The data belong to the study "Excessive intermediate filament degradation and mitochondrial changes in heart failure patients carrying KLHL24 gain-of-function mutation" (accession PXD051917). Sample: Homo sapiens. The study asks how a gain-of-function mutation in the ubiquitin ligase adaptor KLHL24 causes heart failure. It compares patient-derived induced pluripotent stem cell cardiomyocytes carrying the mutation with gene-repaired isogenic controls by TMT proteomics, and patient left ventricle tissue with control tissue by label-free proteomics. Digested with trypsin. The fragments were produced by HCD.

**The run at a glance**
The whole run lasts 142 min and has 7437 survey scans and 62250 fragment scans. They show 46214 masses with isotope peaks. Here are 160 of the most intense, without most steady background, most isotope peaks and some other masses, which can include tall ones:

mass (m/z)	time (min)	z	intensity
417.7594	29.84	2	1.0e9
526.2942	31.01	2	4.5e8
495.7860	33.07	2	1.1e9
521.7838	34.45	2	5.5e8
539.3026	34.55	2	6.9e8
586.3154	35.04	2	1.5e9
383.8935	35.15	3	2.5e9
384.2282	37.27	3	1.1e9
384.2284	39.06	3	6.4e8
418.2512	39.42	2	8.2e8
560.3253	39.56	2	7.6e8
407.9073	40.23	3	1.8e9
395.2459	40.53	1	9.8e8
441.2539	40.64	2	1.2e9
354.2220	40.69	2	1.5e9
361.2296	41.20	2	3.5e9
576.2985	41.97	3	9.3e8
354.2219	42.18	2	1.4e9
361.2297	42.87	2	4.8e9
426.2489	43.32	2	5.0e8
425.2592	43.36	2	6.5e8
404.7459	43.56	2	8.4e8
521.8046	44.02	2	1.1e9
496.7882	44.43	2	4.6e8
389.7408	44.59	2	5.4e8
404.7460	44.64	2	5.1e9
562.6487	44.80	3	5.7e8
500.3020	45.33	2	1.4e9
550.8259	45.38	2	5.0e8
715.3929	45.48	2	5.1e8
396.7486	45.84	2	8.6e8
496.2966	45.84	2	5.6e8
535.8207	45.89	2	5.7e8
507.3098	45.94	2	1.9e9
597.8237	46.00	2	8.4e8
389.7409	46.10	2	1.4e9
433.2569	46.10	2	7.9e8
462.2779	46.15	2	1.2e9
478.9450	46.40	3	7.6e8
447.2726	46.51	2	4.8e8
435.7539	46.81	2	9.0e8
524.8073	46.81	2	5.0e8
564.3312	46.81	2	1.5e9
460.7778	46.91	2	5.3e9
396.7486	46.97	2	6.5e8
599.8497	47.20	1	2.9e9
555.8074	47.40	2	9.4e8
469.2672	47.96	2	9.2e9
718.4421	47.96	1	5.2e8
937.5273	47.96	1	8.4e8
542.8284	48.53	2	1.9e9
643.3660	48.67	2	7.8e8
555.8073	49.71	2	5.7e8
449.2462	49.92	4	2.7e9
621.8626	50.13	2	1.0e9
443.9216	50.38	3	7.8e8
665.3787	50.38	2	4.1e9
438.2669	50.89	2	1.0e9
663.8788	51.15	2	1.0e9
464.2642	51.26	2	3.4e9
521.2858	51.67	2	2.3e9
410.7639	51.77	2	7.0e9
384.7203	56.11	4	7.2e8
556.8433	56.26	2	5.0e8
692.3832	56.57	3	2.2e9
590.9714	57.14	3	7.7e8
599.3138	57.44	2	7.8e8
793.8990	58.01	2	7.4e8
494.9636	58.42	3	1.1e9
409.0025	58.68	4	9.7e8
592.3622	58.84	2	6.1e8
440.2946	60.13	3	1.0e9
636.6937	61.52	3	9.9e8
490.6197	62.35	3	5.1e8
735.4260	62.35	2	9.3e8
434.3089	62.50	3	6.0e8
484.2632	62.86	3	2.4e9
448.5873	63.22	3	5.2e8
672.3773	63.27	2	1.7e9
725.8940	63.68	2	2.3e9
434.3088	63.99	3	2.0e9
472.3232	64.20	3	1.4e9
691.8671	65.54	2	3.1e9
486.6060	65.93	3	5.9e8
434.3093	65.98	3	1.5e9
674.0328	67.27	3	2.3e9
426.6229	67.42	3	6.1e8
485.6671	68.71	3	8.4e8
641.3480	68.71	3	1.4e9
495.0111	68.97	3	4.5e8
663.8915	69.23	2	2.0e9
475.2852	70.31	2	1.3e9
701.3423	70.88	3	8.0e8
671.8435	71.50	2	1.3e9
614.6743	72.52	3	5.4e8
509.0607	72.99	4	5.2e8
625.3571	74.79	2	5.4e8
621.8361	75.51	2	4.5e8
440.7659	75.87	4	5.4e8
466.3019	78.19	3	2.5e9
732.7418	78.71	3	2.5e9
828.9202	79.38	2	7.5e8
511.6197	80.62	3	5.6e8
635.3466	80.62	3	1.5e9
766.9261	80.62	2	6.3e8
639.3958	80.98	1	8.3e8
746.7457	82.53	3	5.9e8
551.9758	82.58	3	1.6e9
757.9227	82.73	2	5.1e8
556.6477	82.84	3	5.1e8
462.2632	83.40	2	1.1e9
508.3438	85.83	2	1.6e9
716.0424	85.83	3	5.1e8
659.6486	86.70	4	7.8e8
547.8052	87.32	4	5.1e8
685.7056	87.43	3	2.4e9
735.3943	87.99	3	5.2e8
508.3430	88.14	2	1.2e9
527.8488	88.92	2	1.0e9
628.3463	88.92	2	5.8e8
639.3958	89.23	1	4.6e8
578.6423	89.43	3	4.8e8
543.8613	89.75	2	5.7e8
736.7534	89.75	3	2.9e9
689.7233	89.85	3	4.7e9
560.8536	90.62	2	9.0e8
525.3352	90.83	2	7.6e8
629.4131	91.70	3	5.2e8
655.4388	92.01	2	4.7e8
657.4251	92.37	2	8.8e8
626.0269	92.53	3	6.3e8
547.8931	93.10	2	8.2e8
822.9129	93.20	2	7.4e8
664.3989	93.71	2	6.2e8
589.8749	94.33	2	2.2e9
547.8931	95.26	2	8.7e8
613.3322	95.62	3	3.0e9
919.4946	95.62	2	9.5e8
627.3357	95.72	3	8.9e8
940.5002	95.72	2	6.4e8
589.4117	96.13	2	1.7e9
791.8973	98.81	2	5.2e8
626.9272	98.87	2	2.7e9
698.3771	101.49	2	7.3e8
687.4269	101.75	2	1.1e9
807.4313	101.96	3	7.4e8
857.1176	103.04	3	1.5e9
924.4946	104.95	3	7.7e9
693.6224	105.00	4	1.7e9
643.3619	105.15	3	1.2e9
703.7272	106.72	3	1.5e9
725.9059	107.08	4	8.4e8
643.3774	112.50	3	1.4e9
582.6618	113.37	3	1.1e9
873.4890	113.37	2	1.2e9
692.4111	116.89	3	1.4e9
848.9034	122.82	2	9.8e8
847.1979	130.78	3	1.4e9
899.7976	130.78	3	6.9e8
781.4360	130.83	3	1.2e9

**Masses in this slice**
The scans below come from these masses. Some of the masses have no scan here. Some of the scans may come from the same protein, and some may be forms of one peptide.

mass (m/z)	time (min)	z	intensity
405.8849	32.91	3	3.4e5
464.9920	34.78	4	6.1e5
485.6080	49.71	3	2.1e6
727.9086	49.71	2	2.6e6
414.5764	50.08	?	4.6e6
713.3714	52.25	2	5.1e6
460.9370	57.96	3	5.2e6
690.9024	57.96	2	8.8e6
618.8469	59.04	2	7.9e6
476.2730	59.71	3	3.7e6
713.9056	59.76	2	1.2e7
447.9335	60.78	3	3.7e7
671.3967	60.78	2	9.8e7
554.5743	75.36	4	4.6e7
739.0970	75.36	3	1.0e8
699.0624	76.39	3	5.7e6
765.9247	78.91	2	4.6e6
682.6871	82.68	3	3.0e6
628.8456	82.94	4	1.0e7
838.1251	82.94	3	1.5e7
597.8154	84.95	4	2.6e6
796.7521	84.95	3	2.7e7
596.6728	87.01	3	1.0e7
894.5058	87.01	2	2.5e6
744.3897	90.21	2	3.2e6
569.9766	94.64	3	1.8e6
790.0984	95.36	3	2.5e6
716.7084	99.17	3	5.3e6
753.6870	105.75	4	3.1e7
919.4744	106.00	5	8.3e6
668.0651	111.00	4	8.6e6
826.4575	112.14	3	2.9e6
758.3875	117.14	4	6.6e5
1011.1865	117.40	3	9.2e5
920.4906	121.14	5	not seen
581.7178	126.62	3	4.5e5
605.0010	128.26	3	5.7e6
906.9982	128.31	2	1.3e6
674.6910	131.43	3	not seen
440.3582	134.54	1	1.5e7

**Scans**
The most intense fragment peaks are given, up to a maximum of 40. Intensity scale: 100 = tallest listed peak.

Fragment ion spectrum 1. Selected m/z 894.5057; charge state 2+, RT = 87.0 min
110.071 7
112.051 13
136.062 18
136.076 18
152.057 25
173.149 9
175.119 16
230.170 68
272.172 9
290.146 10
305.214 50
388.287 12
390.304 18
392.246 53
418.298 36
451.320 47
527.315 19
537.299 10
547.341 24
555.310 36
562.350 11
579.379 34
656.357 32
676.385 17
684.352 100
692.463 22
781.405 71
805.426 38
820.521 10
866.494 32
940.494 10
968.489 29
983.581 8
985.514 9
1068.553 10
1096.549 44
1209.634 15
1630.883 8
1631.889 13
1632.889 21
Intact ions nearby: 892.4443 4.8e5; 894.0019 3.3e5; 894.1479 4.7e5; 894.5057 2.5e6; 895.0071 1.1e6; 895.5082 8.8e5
Assignments:
  136.076 immonium Y
  305.214 cleaved tag
  390.304 a1
  418.298 b1
  451.320 y1
  547.341 b2
  562.350 y2-NH3
  579.379 y2
  676.385 b3
  692.463 y3
  805.426 b4
  820.521 y4
  940.494 a5
  968.489 b5
  983.581 y5
  1068.553 a6
  1096.549 b6
  1209.634 b7
Candidates, best first:
1) [TMTpro]-LEEEYQIQK[TMTpro] (99%)
From: ATP synthase mitochondrial F1 complex assembly factor 2 (ATPAF2, Q8N5M1)

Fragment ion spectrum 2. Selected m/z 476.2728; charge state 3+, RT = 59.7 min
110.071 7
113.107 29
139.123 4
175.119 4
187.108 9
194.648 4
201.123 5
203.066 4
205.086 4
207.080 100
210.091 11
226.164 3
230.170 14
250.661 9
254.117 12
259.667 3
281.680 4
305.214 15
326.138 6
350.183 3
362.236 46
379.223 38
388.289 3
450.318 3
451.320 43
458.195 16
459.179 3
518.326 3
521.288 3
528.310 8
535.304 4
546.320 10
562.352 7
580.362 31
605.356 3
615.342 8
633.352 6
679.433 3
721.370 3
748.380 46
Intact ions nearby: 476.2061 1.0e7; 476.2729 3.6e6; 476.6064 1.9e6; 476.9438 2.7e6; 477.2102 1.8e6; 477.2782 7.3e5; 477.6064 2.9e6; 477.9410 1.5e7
Assignments:
  203.066 SD internal
  226.164 y1++
  281.680 y2-H2O++
  305.214 cleaved tag
  362.236 b1
  451.320 y1
  518.326 a3
  528.310 b3-H2O
  546.320 b3
  562.352 y2-H2O
  580.362 y2
  605.356 a4
  615.342 b4-H2O
  633.352 b4
  679.433 y3
  748.380 b5
Candidates, best first:
1) [TMTpro]-GPSSDVEK[TMTpro] (99%)
From: Vigilin (HDLBP, Q00341)

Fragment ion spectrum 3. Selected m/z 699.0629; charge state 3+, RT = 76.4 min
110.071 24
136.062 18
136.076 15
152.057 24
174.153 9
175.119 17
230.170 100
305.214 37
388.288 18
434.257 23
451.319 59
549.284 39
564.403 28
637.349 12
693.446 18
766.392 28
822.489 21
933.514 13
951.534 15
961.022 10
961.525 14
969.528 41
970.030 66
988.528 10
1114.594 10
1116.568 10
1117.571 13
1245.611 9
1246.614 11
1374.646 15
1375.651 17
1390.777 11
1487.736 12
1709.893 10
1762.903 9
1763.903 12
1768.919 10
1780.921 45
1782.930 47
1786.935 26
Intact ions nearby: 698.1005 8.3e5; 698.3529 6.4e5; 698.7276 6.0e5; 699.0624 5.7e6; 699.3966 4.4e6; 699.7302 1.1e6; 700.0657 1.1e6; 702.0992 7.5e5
Assignments:
  136.076 immonium Y
  305.214 cleaved tag
  434.257 b1
  451.319 y1
  549.284 b2
  564.403 y2
  637.349 b5++
  693.446 y3
  766.392 b7++
  822.489 y4
  933.514 y5-H2O
  951.534 y5
  1114.594 y6
Candidates, best first:
1) [TMTpro]-EDK[TMTpro]YEEEIK[TMTpro] (99%)
From: Tropomyosin beta chain (TPM2, P07951) (or a close relative)

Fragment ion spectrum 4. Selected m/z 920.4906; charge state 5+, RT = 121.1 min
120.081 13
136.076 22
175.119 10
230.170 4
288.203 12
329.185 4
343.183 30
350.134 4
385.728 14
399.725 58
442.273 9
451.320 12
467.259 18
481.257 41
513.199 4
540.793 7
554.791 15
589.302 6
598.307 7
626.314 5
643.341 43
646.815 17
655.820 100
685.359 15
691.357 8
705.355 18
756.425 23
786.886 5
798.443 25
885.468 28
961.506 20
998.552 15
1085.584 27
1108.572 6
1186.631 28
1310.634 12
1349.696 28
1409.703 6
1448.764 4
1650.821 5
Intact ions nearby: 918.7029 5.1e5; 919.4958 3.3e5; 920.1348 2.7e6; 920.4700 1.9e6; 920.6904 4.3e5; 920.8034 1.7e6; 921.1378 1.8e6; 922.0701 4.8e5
Assignments:
  120.081 immonium F
  451.320 y1
Candidates, best first:
1) [TMTpro]-VHIEFTEGEDK[TMTpro]ITLEGPTEDVNVAQEQIEGMVK[TMTpro] at M+1 (60%)
From: Vigilin (HDLBP, Q00341), if the peptide is right

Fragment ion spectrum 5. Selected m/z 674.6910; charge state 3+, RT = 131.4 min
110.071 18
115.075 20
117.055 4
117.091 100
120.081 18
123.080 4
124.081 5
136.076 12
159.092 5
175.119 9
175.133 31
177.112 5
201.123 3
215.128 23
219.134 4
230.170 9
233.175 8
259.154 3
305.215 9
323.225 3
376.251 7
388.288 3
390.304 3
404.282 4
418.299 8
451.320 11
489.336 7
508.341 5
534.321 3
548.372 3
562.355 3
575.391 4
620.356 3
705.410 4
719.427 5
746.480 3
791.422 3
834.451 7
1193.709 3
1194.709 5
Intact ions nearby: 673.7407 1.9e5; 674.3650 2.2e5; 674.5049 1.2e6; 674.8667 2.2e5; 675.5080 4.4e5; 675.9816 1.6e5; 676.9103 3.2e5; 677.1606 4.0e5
Assignments:
  201.123 y2-H2O
  219.134 y2
  305.215 cleaved tag
  376.251 b1
  489.336 b2
  548.372 a3
  705.410 b4
  834.451 b5
Candidates, best first:
1) [TMTpro]-AISEELDNALNDITSL (90%)
From: Tropomyosin beta chain (TPM2, P07951)

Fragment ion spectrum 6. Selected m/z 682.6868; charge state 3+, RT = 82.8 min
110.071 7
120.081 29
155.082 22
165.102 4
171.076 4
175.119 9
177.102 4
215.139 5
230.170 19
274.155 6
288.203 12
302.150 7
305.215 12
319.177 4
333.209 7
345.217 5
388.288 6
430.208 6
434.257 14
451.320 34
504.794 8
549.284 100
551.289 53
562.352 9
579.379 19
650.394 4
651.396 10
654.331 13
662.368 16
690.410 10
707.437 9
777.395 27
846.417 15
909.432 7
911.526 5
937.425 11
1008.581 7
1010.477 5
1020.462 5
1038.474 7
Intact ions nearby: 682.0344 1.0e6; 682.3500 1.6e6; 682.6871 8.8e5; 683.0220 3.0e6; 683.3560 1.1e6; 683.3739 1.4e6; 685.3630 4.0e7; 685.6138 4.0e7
Assignments:
  120.081 immonium F
  155.082 PG internal
  302.150 PGF internal
  305.215 cleaved tag
  430.208 PGFQ internal
  434.257 b1
  451.320 y1
  504.794 y6++
  549.284 b2
  562.352 y2-NH3
  579.379 y2
  662.368 b3
  690.410 y3-NH3
  707.437 y3
  777.395 b4
  909.432 a5
  911.526 y5
  937.425 b5
  1008.581 y6
  1010.477 a6
  1020.462 b6-H2O
  1038.474 b6
Candidates, best first:
1) [TMTpro]-EDLDC[Carbamidomethyl]TPGFQQK[TMTpro] (99%)
From: Cadherin-13 (CDH13, P55290)

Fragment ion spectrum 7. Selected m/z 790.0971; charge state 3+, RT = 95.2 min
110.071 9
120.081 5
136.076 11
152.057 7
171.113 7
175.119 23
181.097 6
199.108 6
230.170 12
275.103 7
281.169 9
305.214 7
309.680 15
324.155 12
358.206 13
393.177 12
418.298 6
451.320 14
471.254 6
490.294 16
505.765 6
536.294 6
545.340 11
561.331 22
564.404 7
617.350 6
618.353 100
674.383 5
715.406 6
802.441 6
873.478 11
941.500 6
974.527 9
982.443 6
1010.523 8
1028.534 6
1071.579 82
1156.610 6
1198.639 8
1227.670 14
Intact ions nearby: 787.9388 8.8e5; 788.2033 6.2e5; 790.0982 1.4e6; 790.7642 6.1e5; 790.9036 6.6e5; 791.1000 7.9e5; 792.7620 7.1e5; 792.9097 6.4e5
Assignments:
  171.113 LG internal
  175.119 y1
  181.097 PT-H2O internal
  199.108 PT internal
  305.214 cleaved tag
  324.155 PPE internal
  490.294 b2
  536.294 y10++
  545.340 y5
  561.331 b3
  618.353 b4
  674.383 y6
  715.406 b5
  802.441 y7
  873.478 y8
  941.500 b7
  974.527 y9
  1010.523 b8-H2O
  1028.534 b8
  1071.579 y10
  1198.639 b10
  1227.670 y12
Candidates, best first:
1) [TMTpro]-GQAGPPESLGVPTAQEASVLR (99%)
From: Nuclear receptor corepressor 2 (NCOR2, Q9Y618)

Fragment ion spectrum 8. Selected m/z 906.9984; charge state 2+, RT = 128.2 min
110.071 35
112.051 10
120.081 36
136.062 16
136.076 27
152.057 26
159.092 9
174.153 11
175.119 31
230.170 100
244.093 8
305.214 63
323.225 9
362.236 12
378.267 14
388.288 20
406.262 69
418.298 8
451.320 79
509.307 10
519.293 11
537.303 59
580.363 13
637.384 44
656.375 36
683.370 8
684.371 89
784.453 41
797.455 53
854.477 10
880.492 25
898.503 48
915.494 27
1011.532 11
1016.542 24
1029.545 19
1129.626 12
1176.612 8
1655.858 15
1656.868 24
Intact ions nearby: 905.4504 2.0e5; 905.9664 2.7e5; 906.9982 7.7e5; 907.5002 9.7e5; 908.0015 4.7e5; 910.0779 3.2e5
Assignments:
  120.081 immonium F
  305.214 cleaved tag
  378.267 a1
  406.262 b1
  451.320 y1
  509.307 a2
  519.293 b2-H2O
  537.303 b2
  580.363 y2
  637.384 y3
  656.375 a3
  684.371 b3
  784.453 y4
  797.455 b4
  880.492 b5-H2O
  898.503 b5
  915.494 y5
  1011.532 b6-H2O
  1016.542 y6
  1029.545 b6
  1129.626 y7
  1176.612 b7
Candidates, best first:
1) [TMTpro]-TMFLTMFGEK[TMTpro] (99%)
From: Myosin regulatory light polypeptide 9 (MYL9, P24844) (or a close relative)

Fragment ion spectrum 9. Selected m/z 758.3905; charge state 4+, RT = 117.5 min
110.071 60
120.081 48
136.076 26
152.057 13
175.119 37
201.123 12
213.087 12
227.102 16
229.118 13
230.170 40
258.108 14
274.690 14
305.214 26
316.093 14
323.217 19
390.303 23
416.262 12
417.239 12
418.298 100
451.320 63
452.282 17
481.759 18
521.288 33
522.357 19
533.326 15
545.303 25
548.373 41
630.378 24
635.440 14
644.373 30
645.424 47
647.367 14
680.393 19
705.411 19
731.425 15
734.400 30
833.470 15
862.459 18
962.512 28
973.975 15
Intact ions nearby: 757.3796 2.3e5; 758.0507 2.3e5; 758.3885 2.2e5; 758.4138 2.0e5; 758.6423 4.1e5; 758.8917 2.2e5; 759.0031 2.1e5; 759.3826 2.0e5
Assignments:
  120.081 immonium F
  136.076 immonium Y
  175.119 y1
  305.214 cleaved tag
  416.262 y3
  452.282 b1
  545.303 y4
  644.373 y5
  680.393 b3
  973.975 b13++
Candidates, best first:
1) [TMTpro]-FLDTDTIC[Carbamidomethyl]YRVEEPETLVELQR (90%)
From: ATP synthase mitochondrial F1 complex assembly factor 2 (ATPAF2, Q8N5M1)

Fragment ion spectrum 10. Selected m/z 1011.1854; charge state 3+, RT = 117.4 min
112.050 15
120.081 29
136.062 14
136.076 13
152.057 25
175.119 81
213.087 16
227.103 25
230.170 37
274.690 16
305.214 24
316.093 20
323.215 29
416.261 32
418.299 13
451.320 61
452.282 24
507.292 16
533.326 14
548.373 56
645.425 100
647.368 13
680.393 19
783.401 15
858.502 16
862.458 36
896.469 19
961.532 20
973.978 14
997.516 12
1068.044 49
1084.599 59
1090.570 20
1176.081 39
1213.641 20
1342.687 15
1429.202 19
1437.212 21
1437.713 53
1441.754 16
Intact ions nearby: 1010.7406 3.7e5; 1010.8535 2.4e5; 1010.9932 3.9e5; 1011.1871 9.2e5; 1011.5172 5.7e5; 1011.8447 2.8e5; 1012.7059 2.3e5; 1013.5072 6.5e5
Assignments:
  120.081 immonium F
  136.076 immonium Y
  175.119 y1
  227.103 EP internal
  305.214 cleaved tag
  416.261 y3
  452.282 b1
  680.393 b3
  858.502 y7
  896.469 b5
  973.978 b13++
  997.516 b6
  1068.044 y17++
  1084.599 y9
  1176.081 y19++
  1213.641 y10
  1342.687 y11
  1441.754 y12
Candidates, best first:
1) [TMTpro]-FLDTDTIC[Carbamidomethyl]YRVEEPETLVELQR at M+1 (99%)
From: ATP synthase mitochondrial F1 complex assembly factor 2 (ATPAF2, Q8N5M1)

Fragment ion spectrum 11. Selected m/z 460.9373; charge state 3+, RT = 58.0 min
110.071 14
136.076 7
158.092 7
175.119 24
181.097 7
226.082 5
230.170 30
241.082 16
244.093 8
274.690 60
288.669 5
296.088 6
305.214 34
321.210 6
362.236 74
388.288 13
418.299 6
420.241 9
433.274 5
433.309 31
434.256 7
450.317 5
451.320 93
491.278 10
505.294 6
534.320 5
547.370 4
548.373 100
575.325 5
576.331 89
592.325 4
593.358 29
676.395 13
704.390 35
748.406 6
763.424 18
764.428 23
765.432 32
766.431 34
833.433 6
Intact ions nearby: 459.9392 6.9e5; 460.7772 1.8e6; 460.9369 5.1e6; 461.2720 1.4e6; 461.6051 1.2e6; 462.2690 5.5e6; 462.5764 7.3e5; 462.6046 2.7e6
Assignments:
  244.093 DQ internal
  274.690 y2++
  305.214 cleaved tag
  362.236 b1
  433.309 a2
  451.320 y1
  548.373 y2
  576.331 b3
  676.395 a4
  704.390 b4
  833.433 b5
Candidates, best first:
1) [TMTpro]-GVDQEPK[TMTpro] (95%)
From: Cadherin-13 (CDH13, P55290)

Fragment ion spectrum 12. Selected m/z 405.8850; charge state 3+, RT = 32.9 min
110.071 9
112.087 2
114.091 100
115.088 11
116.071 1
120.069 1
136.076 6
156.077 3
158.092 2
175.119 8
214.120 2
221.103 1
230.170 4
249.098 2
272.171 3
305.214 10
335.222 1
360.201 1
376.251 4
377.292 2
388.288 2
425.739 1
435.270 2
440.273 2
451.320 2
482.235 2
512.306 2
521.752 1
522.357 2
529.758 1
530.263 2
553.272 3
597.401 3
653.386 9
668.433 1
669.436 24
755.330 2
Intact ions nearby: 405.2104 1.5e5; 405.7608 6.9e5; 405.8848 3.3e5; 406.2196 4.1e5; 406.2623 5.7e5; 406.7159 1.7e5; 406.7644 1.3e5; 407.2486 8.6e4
Assignments:
  112.087 immonium R-NH3
  136.076 immonium Y
  158.092 y1-NH3
  175.119 y1
  305.214 cleaved tag
  482.235 y4
  553.272 y5
  755.330 y7
Candidates, best first:
1) [TMTpro]-RSDAGSYR (90%)
From: RelA-associated inhibitor (PPP1R13L, Q8WUF5)

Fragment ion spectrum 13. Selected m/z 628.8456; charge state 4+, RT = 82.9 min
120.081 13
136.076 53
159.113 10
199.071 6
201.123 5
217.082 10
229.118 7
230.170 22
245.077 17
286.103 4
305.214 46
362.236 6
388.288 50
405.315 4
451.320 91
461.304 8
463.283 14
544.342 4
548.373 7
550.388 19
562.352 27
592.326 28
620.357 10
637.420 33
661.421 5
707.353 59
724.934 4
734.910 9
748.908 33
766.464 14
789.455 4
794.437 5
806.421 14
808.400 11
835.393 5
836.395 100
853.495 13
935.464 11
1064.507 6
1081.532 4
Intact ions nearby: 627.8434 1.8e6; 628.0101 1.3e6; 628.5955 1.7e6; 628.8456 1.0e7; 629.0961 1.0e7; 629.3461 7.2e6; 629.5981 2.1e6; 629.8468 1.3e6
Assignments:
  136.076 immonium Y
  199.071 SE-H2O internal
  201.123 EV-CO internal
  217.082 SE internal
  229.118 EV internal
  245.077 ED internal
  305.214 cleaved tag
  362.236 b1
  451.320 y1
  463.283 b2
  544.342 EK[TMTpro]-H2O internal
  550.388 y2
  562.352 EK[TMTpro] internal
  592.326 b3
  637.420 y3
  661.421 VEK[TMTpro] internal
  707.353 b4
  724.934 y7++
  748.908 b8++
  766.464 y4
  789.455 y8++
  808.400 a5
  836.395 b5
  853.495 y5
  935.464 b6
  1064.507 b7
Candidates, best first:
1) [TMTpro]-GTEDEVEK[TMTpro]YSESVK[TMTpro] (99%)
From: Tropomyosin beta chain (TPM2, P07951)

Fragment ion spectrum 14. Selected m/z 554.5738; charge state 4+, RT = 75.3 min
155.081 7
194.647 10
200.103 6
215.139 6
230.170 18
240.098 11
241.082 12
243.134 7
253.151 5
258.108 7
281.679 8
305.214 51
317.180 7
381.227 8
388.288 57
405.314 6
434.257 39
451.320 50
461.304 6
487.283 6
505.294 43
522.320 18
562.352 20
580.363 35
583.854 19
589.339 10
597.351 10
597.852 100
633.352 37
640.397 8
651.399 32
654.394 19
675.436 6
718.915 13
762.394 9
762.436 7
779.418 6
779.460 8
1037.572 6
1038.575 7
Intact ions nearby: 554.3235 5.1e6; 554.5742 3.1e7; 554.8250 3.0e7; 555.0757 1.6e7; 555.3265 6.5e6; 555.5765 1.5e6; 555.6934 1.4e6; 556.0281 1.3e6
Assignments:
  200.103 AQ internal
  215.139 LE-CO internal
  240.098 QE-H2O internal
  243.134 LE internal
  258.108 QE internal
  281.679 y2-H2O++
  305.214 cleaved tag
  381.227 y4-H2O++
  434.257 b1
  451.320 y1
  487.283 b2-H2O
  505.294 b2
  562.352 y2-H2O
  580.363 y2
  589.339 b5-NH3++
  597.852 b5++
  633.352 b3
  651.399 y3
  654.394 b6++
  675.436 EK[TMTpro]L internal
  718.915 b7++
  762.394 b4
  762.436 y4-NH3
  779.460 y4
Candidates, best first:
1) [TMTpro]-EAQEK[TMTpro]LEQAEK[TMTpro] (99%)
From: Tropomyosin beta chain (TPM2, P07951)

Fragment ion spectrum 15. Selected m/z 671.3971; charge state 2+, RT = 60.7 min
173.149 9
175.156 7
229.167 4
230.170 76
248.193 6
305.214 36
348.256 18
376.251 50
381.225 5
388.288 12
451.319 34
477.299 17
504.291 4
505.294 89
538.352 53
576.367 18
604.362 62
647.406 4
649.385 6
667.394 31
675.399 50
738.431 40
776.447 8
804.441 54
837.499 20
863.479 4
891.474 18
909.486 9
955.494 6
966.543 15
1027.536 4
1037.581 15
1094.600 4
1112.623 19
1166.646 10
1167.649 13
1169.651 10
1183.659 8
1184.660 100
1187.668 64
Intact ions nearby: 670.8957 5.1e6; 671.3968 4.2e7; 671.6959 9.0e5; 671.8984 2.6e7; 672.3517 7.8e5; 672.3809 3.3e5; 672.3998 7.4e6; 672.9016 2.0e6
Assignments:
  305.214 cleaved tag
  348.256 a1
  376.251 b1
  451.319 y1
  477.299 a2
  505.294 b2
  538.352 y2
  576.367 a3
  604.362 b3
  647.406 a4
  649.385 y3-H2O
  667.394 y3
  675.399 b4
  738.431 y4
  776.447 a5
  804.441 b5
  837.499 y5
  863.479 a6
  891.474 b6
  966.543 y6
Candidates, best first:
1) [TMTpro]-AEVAESK[TMTpro] (99%)
From: Tropomyosin beta chain (TPM2, P07951)

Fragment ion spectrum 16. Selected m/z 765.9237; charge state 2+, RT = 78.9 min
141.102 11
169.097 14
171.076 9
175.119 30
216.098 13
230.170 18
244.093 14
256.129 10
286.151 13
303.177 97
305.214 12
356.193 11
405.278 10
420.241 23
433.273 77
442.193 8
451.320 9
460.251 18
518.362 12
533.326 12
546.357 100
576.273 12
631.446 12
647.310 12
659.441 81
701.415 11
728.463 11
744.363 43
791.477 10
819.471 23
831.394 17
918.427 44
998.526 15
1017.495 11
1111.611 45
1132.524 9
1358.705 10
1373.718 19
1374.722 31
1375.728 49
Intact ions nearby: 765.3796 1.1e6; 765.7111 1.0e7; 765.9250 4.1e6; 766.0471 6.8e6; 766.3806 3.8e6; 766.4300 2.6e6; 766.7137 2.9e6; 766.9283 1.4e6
Assignments:
  175.119 y1
  305.214 cleaved tag
  356.193 y3-NH3
  420.241 b1
  460.251 y4
  533.326 b2
  701.415 b4
  998.526 y9
  1111.611 y10
Candidates, best first:
1) [TMTpro]-DLPAIQESPTR (99%)
From: Regulator of G-protein signaling 3 (RGS3, P49796)
Further peaks fit a co-eluting peptide: [TMTpro]-QLLC[Carbamidomethyl]TNEDVSSPASADQR (3+, m/z 765.71): y2 303.177, b2 546.357, y5 576.273, y6 647.310, b3 659.441, y7 744.363, b4 819.471, y8 831.394, y9 918.427, y10 1017.495, y11 1132.524

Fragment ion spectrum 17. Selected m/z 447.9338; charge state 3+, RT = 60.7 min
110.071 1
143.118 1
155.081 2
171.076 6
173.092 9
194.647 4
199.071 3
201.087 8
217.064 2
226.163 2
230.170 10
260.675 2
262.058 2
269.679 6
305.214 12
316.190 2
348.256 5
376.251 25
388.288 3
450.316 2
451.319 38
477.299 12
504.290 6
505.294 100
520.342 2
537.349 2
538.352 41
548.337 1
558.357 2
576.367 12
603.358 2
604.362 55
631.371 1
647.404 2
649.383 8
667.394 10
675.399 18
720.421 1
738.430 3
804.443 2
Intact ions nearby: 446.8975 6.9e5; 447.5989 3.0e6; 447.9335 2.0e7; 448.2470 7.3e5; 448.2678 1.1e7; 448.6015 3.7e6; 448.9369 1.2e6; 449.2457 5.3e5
Same neutral mass as scan 15, at another charge and at about the same time. Shared peaks include that scan's b2, b3, b4, b5, y1, y2, y3 and y4.
Assignments:
  173.092 AE-CO internal
  201.087 AE internal
  226.163 y1++
  260.675 y2-H2O++
  269.679 y2++
  305.214 cleaved tag
  348.256 a1
  376.251 b1
  451.319 y1
  477.299 a2
  505.294 b2
  520.342 y2-H2O
  538.352 y2
  576.367 a3
  604.362 b3
  647.404 a4
  649.383 y3-H2O
  667.394 y3
  675.399 b4
  720.421 y4-H2O
  738.430 y4
  804.443 b5
Candidates, best first:
1) [TMTpro]-AEVAESK[TMTpro] (99%)
From: Tropomyosin beta chain (TPM2, P07951)

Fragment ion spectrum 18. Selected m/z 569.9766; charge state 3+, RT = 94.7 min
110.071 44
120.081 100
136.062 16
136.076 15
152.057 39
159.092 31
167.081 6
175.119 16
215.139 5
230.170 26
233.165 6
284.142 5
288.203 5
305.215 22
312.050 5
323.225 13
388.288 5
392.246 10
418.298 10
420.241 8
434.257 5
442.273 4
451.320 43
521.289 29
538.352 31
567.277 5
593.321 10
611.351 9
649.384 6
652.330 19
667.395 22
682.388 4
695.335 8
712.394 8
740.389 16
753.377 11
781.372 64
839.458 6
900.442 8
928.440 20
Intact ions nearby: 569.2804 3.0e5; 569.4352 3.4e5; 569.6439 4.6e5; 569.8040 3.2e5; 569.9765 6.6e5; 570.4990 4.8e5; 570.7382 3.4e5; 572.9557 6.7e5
Assignments:
  120.081 immonium F
  305.215 cleaved tag
  392.246 b1
  451.320 y1
  521.289 b2
  538.352 y2
  649.384 y3-H2O
  652.330 b3
  667.395 y3
  753.377 a4
  781.372 b4
  900.442 a5
  928.440 b5
Candidates, best first:
1) [TMTpro]-SEMEFIESK[TMTpro] (99%)
From: Nuclear receptor corepressor 2 (NCOR2, Q9Y618)

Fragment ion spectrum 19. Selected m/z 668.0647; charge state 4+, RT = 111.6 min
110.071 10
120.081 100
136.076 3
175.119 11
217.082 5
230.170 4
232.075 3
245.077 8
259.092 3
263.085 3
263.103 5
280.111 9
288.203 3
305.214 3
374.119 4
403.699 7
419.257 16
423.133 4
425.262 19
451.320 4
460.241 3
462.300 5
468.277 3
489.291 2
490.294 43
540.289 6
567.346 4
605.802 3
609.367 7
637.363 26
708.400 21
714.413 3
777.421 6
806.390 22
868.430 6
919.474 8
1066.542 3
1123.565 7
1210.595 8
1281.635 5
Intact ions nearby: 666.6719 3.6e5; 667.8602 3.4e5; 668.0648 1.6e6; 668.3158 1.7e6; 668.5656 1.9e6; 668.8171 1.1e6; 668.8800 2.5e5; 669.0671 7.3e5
Assignments:
  110.071 immonium H
  120.081 immonium F
  175.119 y1
  217.082 DE-CO internal
  232.075 AC[Carbamidomethyl] internal
  245.077 DE internal
  259.092 EE internal
  263.103 FD internal
  288.203 y2
  305.214 cleaved tag
  374.119 DEE internal
  403.699 y6++
  419.257 b1
  423.133 C[Carbamidomethyl]FD internal
  425.262 y3
  460.241 y7++
  462.300 a2
  490.294 b2
  540.289 y4
  605.802 y10++
  609.367 a3
  637.363 b3
  708.400 b4
  806.390 y6
  868.430 b5
  919.474 y7
  1066.542 y8
  1123.565 y9
  1210.595 y10
  1281.635 y11
Candidates, best first:
1) [TMTpro]-NAFAC[Carbamidomethyl]FDEEASGFIHEDHLR (99%)
From: Myosin regulatory light polypeptide 9 (MYL9, P24844)

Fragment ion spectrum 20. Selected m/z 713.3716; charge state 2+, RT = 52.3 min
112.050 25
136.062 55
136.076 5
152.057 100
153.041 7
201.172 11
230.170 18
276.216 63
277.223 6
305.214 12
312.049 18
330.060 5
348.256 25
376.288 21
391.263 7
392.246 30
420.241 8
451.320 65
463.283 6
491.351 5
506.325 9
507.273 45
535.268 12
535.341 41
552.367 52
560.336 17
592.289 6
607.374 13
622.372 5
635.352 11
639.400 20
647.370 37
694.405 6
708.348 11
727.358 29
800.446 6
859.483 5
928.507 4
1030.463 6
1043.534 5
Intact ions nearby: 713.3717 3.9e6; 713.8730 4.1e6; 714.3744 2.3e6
Assignments: none
Candidates, best first: none found

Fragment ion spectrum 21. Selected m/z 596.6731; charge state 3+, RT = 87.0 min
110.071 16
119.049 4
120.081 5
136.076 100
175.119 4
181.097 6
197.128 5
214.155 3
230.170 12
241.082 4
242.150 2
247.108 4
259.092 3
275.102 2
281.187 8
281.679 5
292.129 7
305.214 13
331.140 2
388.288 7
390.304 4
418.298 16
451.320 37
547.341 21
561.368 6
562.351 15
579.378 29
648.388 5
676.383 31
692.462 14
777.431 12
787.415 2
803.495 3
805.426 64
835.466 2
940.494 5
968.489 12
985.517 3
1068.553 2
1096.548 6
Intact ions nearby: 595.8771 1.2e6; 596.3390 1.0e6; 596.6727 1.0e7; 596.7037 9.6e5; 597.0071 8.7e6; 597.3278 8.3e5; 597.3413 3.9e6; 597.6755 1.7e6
The same neutral mass as scan 1, in a different charge state and at about the same time. The peaks in common include scan 1's b2, b3, b4, b5, b6, y1, y2 and y3.
Assignments:
  136.076 immonium Y
  214.155 QI-CO internal
  241.082 EE-H2O internal
  242.150 QI internal
  259.092 EE internal
  281.679 y2-NH3++
  292.129 YQ internal
  305.214 cleaved tag
  390.304 a1
  418.298 b1
  451.320 y1
  547.341 b2
  561.368 y2-H2O
  562.351 y2-NH3
  579.378 y2
  648.388 a3
  676.383 b3
  692.462 y3
  777.431 a4
  787.415 b4-H2O
  803.495 y4-NH3
  805.426 b4
  940.494 a5
  968.489 b5
  1068.553 a6
  1096.548 b6
Candidates, best first:
1) [TMTpro]-LEEEYQIQK[TMTpro] (99%)
From: ATP synthase mitochondrial F1 complex assembly factor 2 (ATPAF2, Q8N5M1)

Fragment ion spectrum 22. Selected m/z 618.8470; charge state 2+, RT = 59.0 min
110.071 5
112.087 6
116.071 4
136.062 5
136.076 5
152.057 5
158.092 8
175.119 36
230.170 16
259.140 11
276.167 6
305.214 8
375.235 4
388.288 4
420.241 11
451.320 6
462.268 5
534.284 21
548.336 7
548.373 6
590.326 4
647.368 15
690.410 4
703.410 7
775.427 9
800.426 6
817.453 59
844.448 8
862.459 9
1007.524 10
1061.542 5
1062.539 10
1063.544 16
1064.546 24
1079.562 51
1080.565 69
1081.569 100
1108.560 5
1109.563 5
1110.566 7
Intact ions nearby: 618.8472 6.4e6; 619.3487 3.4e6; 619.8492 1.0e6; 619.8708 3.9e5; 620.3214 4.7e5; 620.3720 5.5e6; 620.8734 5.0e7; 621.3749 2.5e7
Assignments:
  112.087 immonium R-NH3
  158.092 y1-NH3
  175.119 y1
  259.140 y2-NH3
  276.167 y2
  305.214 cleaved tag
  375.235 y3
  420.241 b1
  462.268 y4
  534.284 b2
  590.326 y5
  647.368 b3
  703.410 y6
  775.427 b4
  800.426 y7-NH3
  817.453 y7
  844.448 b5-H2O
  862.459 b5
Candidates, best first:
1) [TMTpro]-DNLQSVTR (99%)
From: Regulator of G-protein signaling 3 (RGS3, P49796)

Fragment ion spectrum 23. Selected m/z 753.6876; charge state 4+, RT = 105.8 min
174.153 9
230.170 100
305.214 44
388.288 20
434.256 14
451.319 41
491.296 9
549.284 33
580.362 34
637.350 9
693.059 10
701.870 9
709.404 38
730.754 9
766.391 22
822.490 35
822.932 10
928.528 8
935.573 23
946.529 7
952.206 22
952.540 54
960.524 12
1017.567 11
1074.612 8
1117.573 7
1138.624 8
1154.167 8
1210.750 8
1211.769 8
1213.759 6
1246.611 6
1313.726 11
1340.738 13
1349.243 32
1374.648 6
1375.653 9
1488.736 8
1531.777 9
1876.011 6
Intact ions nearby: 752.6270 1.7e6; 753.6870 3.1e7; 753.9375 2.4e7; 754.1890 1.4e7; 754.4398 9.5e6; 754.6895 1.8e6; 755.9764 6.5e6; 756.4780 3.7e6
Compared with scan 3, the neutral mass is about 916.55 Da heavier. Recurring here: that scan's b1, b2, b5++, b7++ and y1.
Assignments:
  305.214 cleaved tag
  434.256 b1
  451.319 y1
  491.296 b3++
  549.284 b2
  580.362 y2
  637.350 b5++
  693.059 b9+++
  701.870 b6++
  709.404 y3
  730.754 b10+++
  766.391 b7++
  822.490 y4
  822.932 b8++
  935.573 y5
  1531.777 b7
Candidates, best first:
1) [TMTpro]-EDK[TMTpro]YEEEIK[TMTpro]LLEEK[TMTpro] (99%)
From: Tropomyosin beta chain (TPM2, P07951)

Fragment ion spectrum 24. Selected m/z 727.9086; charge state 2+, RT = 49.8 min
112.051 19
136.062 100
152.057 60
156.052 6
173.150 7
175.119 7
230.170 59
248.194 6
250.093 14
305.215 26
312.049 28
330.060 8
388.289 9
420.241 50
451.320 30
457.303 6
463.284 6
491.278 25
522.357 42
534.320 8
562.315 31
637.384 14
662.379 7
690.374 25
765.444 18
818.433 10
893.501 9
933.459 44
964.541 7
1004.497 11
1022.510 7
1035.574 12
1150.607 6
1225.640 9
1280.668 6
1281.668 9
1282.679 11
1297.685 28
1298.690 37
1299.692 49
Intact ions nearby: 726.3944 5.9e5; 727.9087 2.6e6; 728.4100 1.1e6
Assignments:
  305.215 cleaved tag
  420.241 b1
  451.320 y1
  463.284 a2
  491.278 b2
  522.357 y2
  534.320 a3
  562.315 b3
  637.384 y3
  662.379 a4
  690.374 b4
  765.444 y4
  818.433 b5
  893.501 y5
  933.459 b6
  964.541 y6
  1004.497 b7
  1035.574 y7
Candidates, best first:
1) [TMTpro]-DAAQQDAK[TMTpro] (99%)
From: Ubiquitin domain-containing protein UBFD1 (UBFD1, O14562)

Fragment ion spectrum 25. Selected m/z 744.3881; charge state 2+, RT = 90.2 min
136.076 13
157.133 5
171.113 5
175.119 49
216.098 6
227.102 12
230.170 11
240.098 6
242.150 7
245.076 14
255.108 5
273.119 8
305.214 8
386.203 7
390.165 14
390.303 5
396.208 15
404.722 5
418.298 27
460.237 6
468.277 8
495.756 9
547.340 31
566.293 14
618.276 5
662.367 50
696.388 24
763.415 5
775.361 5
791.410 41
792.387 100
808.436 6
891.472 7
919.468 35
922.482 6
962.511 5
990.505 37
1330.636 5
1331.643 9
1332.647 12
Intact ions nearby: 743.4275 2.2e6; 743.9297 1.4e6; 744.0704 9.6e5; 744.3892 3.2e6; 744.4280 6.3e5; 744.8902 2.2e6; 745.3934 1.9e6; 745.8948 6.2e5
Assignments:
  136.076 immonium Y
  175.119 y1
  273.119 y2-NH3
  305.214 cleaved tag
  386.203 y3-NH3
  390.165 PEY internal
  468.277 b1
  566.293 y4
  618.276 PEYID internal
  696.388 b3
  775.361 y6-NH3
  792.387 y6
  922.482 b5
Candidates, best first:
1) [TMTpro]-YLDPEYIDR (98%)
From: Dynactin subunit 3 (DCTN3, O75935)

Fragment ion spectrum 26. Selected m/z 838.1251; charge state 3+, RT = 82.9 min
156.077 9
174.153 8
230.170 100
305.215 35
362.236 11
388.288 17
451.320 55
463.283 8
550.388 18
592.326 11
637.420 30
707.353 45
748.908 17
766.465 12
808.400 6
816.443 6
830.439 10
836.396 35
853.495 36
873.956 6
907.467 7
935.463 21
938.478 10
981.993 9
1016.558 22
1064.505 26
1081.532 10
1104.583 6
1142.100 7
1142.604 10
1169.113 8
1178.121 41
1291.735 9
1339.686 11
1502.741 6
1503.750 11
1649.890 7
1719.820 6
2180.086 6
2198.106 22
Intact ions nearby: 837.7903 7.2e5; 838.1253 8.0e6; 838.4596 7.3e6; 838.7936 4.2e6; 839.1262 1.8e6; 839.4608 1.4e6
Same neutral mass as scan 13, in a different charge state and at about the same time. Shared peaks include scan 13's b6, b7, b8++, y1, y2, y3, y4 and y5.
Assignments:
  305.215 cleaved tag
  362.236 b1
  451.320 y1
  463.283 b2
  550.388 y2
  592.326 b3
  637.420 y3
  707.353 b4
  748.908 b8++
  766.465 y4
  808.400 a5
  830.439 b9++
  836.396 b5
  853.495 y5
  873.956 b10++
  907.467 a6
  935.463 b6
  938.478 b11++
  981.993 b12++
  1016.558 y6
  1064.505 b7
Candidates, best first:
1) [TMTpro]-GTEDEVEK[TMTpro]YSESVK[TMTpro] (99%)
From: Tropomyosin beta chain (TPM2, P07951)

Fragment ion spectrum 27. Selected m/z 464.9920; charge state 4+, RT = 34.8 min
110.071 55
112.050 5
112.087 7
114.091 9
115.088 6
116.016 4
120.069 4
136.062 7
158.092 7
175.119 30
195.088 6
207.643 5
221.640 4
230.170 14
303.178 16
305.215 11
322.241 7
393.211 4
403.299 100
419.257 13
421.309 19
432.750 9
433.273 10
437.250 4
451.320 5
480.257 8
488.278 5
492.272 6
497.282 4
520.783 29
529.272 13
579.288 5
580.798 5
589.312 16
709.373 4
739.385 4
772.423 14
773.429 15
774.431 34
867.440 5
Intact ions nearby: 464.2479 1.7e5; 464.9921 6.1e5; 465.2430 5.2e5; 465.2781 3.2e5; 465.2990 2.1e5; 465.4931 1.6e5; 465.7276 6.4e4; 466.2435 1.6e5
Assignments:
  110.071 immonium H
  112.087 immonium R-NH3
  158.092 y1-NH3
  175.119 y1
  303.178 y2
  305.215 cleaved tag
  393.211 y10+++
  419.257 b1
  492.272 y8++
  520.783 y9++
  529.272 y4
  579.288 b2
  580.798 y10-NH3++
  589.312 y10++
  739.385 y6-NH3
  867.440 y7-NH3
Candidates, best first:
1) [TMTpro]-NC[Carbamidomethyl]THGVQARPEQR (99%)
From: Regulator of G-protein signaling 3 (RGS3, P49796)

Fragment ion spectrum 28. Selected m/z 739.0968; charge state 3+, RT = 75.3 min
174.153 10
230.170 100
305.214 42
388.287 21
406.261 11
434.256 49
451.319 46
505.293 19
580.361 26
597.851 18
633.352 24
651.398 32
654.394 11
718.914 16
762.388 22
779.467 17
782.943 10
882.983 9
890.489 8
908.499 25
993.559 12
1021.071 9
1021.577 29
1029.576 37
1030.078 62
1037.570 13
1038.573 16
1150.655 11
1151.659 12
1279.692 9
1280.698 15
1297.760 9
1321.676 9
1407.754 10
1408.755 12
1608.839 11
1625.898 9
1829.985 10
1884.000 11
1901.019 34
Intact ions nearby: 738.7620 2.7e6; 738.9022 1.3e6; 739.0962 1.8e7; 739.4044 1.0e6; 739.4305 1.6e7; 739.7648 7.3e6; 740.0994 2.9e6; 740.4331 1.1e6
The same neutral mass as scan 14, in a different charge state and at about the same time. The peaks in common include scan 14's b3, b4, b5++, b6++, b7++, y1, y2 and y3.
Assignments:
  305.214 cleaved tag
  406.261 a1
  434.256 b1
  451.319 y1
  505.293 b2
  580.361 y2
  597.851 b5++
  633.352 b3
  651.398 y3
  654.394 b6++
  718.914 b7++
  762.388 b4
  782.943 b8++
  882.983 b10++
  890.489 y5-H2O
  908.499 y5
  1021.577 y6
Candidates, best first:
1) [TMTpro]-EAQEK[TMTpro]LEQAEK[TMTpro] (99%)
From: Tropomyosin beta chain (TPM2, P07951)

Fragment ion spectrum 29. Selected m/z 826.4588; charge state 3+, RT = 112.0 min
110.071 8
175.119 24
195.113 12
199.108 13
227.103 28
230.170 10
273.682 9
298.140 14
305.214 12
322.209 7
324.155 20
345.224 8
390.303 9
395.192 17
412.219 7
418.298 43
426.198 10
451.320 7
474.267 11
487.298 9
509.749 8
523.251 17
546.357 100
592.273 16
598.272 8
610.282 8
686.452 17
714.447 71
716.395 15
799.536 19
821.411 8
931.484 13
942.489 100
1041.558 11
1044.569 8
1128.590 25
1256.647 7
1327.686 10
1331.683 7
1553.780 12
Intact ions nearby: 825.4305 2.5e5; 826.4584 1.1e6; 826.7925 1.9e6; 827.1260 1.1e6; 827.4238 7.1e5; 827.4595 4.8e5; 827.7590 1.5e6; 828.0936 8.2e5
Assignments:
  175.119 y1
  195.113 PP internal
  199.108 PE-CO internal
  227.103 PE internal
  298.140 PEA internal
  305.214 cleaved tag
  324.155 PPE internal
  345.224 y3
  390.303 a1
  395.192 PPEA internal
  412.219 QSVP internal
  418.298 b1
  426.198 PEAQ internal
  474.267 y4
  523.251 PPEAQ internal
  546.357 b2
  598.272 PELEE internal
  610.282 PPEAQS internal
  686.452 a4
  714.447 b4
  716.395 y6
  942.489 y8
  1041.558 y9
  1128.590 y10
  1256.647 y11
  1327.686 y12
  1553.780 y14
Candidates, best first:
1) [TMTpro]-LQPALPPEAQSVPELEEVAR (99%)
From: RelA-associated inhibitor (PPP1R13L, Q8WUF5)
Further peaks fit a co-eluting peptide: [TMTpro]-WNTDNTLGTEITVEDQLAR (3+, m/z 827.42): y4 487.298, b4 821.411, y8 931.484, y9 1044.569, y12 1331.683

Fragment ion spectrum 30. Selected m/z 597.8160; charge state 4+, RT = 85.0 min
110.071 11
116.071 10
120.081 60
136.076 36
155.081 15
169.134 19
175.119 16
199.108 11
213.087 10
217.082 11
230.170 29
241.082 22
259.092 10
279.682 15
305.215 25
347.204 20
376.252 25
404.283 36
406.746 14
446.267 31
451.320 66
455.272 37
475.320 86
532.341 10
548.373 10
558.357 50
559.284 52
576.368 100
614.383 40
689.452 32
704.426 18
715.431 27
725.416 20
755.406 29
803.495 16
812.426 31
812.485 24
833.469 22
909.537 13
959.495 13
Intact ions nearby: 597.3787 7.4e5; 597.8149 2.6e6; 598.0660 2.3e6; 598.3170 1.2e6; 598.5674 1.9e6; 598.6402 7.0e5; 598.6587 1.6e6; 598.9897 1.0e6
Assignments:
  136.076 immonium Y
  199.108 PT internal
  213.087 DP internal
  217.082 SE internal
  241.082 EE-H2O internal
  259.092 EE internal
  305.215 cleaved tag
  404.283 b1
  406.746 y4++
  446.267 y5-H2O++
  451.320 y1
  455.272 y5++
  475.320 b2
  548.373 a3
  558.357 b3-H2O
  576.368 b3
  614.383 y2
  689.452 b4
  715.431 y3
  803.495 b5
  812.485 y4
  909.537 y5
Candidates, best first:
1) [TMTpro]-VATLNSEEESDPPTYK[TMTpro] (99%)
From: Vigilin (HDLBP, Q00341)

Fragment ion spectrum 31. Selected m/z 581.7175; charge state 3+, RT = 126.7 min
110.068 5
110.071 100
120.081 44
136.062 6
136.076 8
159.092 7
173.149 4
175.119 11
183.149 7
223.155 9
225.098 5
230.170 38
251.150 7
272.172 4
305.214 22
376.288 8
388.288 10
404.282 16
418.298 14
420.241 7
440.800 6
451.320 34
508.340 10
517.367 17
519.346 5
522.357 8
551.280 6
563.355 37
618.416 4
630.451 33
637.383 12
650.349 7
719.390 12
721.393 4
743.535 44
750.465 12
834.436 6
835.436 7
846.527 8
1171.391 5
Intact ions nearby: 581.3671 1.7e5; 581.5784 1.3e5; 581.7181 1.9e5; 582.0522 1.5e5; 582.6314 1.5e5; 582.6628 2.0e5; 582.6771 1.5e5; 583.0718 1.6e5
Assignments:
  110.071 immonium H
  223.155 LH-CO internal
  251.150 LH internal
  305.214 cleaved tag
  376.288 a1
  404.282 b1
  440.800 b5++
  451.320 y1
  508.340 y2
  517.367 b2
  630.451 b3
  637.383 y3
  743.535 b4
  750.465 y4
  846.527 y5-NH3
Candidates, best first:
1) [TMTpro]-VLLLHIIEGK[TMTpro] (99%)
From: Regulator of G-protein signaling 3 (RGS3, P49796)

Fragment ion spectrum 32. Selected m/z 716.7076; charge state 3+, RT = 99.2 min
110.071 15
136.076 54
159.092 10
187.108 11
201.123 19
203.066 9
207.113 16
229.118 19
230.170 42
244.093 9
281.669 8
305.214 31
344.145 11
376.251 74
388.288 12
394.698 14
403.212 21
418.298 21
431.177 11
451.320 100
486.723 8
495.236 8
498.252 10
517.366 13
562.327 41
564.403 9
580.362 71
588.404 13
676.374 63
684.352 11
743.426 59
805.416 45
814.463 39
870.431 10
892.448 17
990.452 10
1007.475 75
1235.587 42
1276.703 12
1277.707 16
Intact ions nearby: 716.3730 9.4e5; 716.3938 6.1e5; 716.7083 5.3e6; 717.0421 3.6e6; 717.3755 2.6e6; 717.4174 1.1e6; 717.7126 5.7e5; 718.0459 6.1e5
Assignments:
  136.076 immonium Y
  159.092 immonium W
  201.123 DL-CO internal
  203.066 SD internal
  229.118 DL internal
  244.093 NE internal
  305.214 cleaved tag
  344.145 DLD internal
  376.251 b1
  431.177 SDLD internal
  451.320 y1
  562.327 b2
  580.362 y2
  676.374 b3
  743.426 y3
  805.416 b4
  814.463 y4
  892.448 b5
  990.452 b6-NH3
  1007.475 b6
  1235.587 b8
Candidates, best first:
1) [TMTpro]-AWNESDLDVAYEK[TMTpro] (99%)
From: RelA-associated inhibitor (PPP1R13L, Q8WUF5)

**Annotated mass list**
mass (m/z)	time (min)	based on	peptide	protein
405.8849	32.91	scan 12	[TMTpro]-RSDAGSYR	PPP1R13L
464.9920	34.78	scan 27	[TMTpro]-NC[Carbamidomethyl]THGVQARPEQR	RGS3
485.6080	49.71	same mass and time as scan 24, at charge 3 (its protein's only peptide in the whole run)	[TMTpro]-DAAQQDAK[TMTpro]	UBFD1 (rests on one peptide)
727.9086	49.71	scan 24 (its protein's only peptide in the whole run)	[TMTpro]-DAAQQDAK[TMTpro]	UBFD1 (rests on one peptide)
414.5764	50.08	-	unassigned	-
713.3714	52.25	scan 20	unassigned	-
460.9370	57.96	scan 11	[TMTpro]-GVDQEPK[TMTpro]	CDH13
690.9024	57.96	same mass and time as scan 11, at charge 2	[TMTpro]-GVDQEPK[TMTpro]	CDH13
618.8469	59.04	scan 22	[TMTpro]-DNLQSVTR	RGS3
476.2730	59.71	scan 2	[TMTpro]-GPSSDVEK[TMTpro]	HDLBP
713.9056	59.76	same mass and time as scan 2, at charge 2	[TMTpro]-GPSSDVEK[TMTpro]	HDLBP
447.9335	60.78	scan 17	[TMTpro]-AEVAESK[TMTpro]	TPM2
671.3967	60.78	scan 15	[TMTpro]-AEVAESK[TMTpro]	TPM2
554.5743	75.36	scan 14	[TMTpro]-EAQEK[TMTpro]LEQAEK[TMTpro]	TPM2
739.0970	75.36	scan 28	[TMTpro]-EAQEK[TMTpro]LEQAEK[TMTpro]	TPM2
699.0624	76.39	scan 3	[TMTpro]-EDK[TMTpro]YEEEIK[TMTpro]	TPM2 (or a close relative)
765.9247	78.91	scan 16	[TMTpro]-DLPAIQESPTR	RGS3
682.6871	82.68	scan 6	[TMTpro]-EDLDC[Carbamidomethyl]TPGFQQK[TMTpro]	CDH13
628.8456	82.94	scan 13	[TMTpro]-GTEDEVEK[TMTpro]YSESVK[TMTpro]	TPM2
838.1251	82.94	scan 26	[TMTpro]-GTEDEVEK[TMTpro]YSESVK[TMTpro]	TPM2
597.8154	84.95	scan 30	[TMTpro]-VATLNSEEESDPPTYK[TMTpro]	HDLBP
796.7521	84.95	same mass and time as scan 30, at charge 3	[TMTpro]-VATLNSEEESDPPTYK[TMTpro]	HDLBP
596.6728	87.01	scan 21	[TMTpro]-LEEEYQIQK[TMTpro]	ATPAF2
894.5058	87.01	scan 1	[TMTpro]-LEEEYQIQK[TMTpro]	ATPAF2
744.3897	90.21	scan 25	[TMTpro]-YLDPEYIDR	DCTN3
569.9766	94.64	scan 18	[TMTpro]-SEMEFIESK[TMTpro]	NCOR2
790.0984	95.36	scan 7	[TMTpro]-GQAGPPESLGVPTAQEASVLR	NCOR2
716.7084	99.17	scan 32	[TMTpro]-AWNESDLDVAYEK[TMTpro]	PPP1R13L
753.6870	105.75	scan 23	[TMTpro]-EDK[TMTpro]YEEEIK[TMTpro]LLEEK[TMTpro]	TPM2
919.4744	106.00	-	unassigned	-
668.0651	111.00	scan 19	[TMTpro]-NAFAC[Carbamidomethyl]FDEEASGFIHEDHLR	MYL9
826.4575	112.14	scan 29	[TMTpro]-LQPALPPEAQSVPELEEVAR	PPP1R13L
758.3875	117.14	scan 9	[TMTpro]-FLDTDTIC[Carbamidomethyl]YRVEEPETLVELQR	ATPAF2
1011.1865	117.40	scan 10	[TMTpro]-FLDTDTIC[Carbamidomethyl]YRVEEPETLVELQR at M+1	ATPAF2
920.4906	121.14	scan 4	[TMTpro]-VHIEFTEGEDK[TMTpro]ITLEGPTEDVNVAQEQIEGMVK[TMTpro] at M+1 (uncertain)	HDLBP, if the peptide is right
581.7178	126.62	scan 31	[TMTpro]-VLLLHIIEGK[TMTpro]	RGS3
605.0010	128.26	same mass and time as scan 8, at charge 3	[TMTpro]-TMFLTMFGEK[TMTpro]	MYL9 (or a close relative)
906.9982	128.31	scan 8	[TMTpro]-TMFLTMFGEK[TMTpro]	MYL9 (or a close relative)
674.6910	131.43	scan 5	[TMTpro]-AISEELDNALNDITSL	TPM2
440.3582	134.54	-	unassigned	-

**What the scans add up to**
- Scans 1, 9, 10 and 21: 2 peptides of ATP synthase mitochondrial F1 complex assembly factor 2 (ATPAF2, Q8N5M1). These scans cover residues 134-155 and 239-247 of its 289 residues.
- Scans 2 and 30: 2 peptides of Vigilin (HDLBP, Q00341). These scans cover residues 26-41 and 704-711 of its 1268 residues. Scan 4 may belong here too.
- Scans 3, 5, 13, 14, 15, 17, 23, 26 and 28: 6 peptides of Tropomyosin beta chain (TPM2, P07951). These scans cover residues 52-76, 183-189, 218-231 and 269-284 of its 284 residues. 1 of the peptides could also come from a close relative.
- Scans 6 and 11: 2 peptides of Cadherin-13 (CDH13, P55290). These scans cover residues 23-34 and 179-185 of its 713 residues.
- Scans 7 and 18: 2 peptides of Nuclear receptor corepressor 2 (NCOR2, Q9Y618). These scans cover residues 98-106 and 1176-1196 of its 2514 residues.
- Scans 8 and 19: 2 peptides of Myosin regulatory light polypeptide 9 (MYL9, P24844). These scans cover residues 84-93 and 105-124 of its 172 residues. 1 of the peptides could also come from a close relative.
- Scans 12, 29 and 32: 3 peptides of RelA-associated inhibitor (PPP1R13L, Q8WUF5). These scans cover residues 249-261, 323-330 and 493-512 of its 828 residues.
- Scans 16, 22, 27 and 31: 4 peptides of Regulator of G-protein signaling 3 (RGS3, P49796). These scans cover residues 151-160, 409-421, 799-809 and 1150-1157 of its 1198 residues.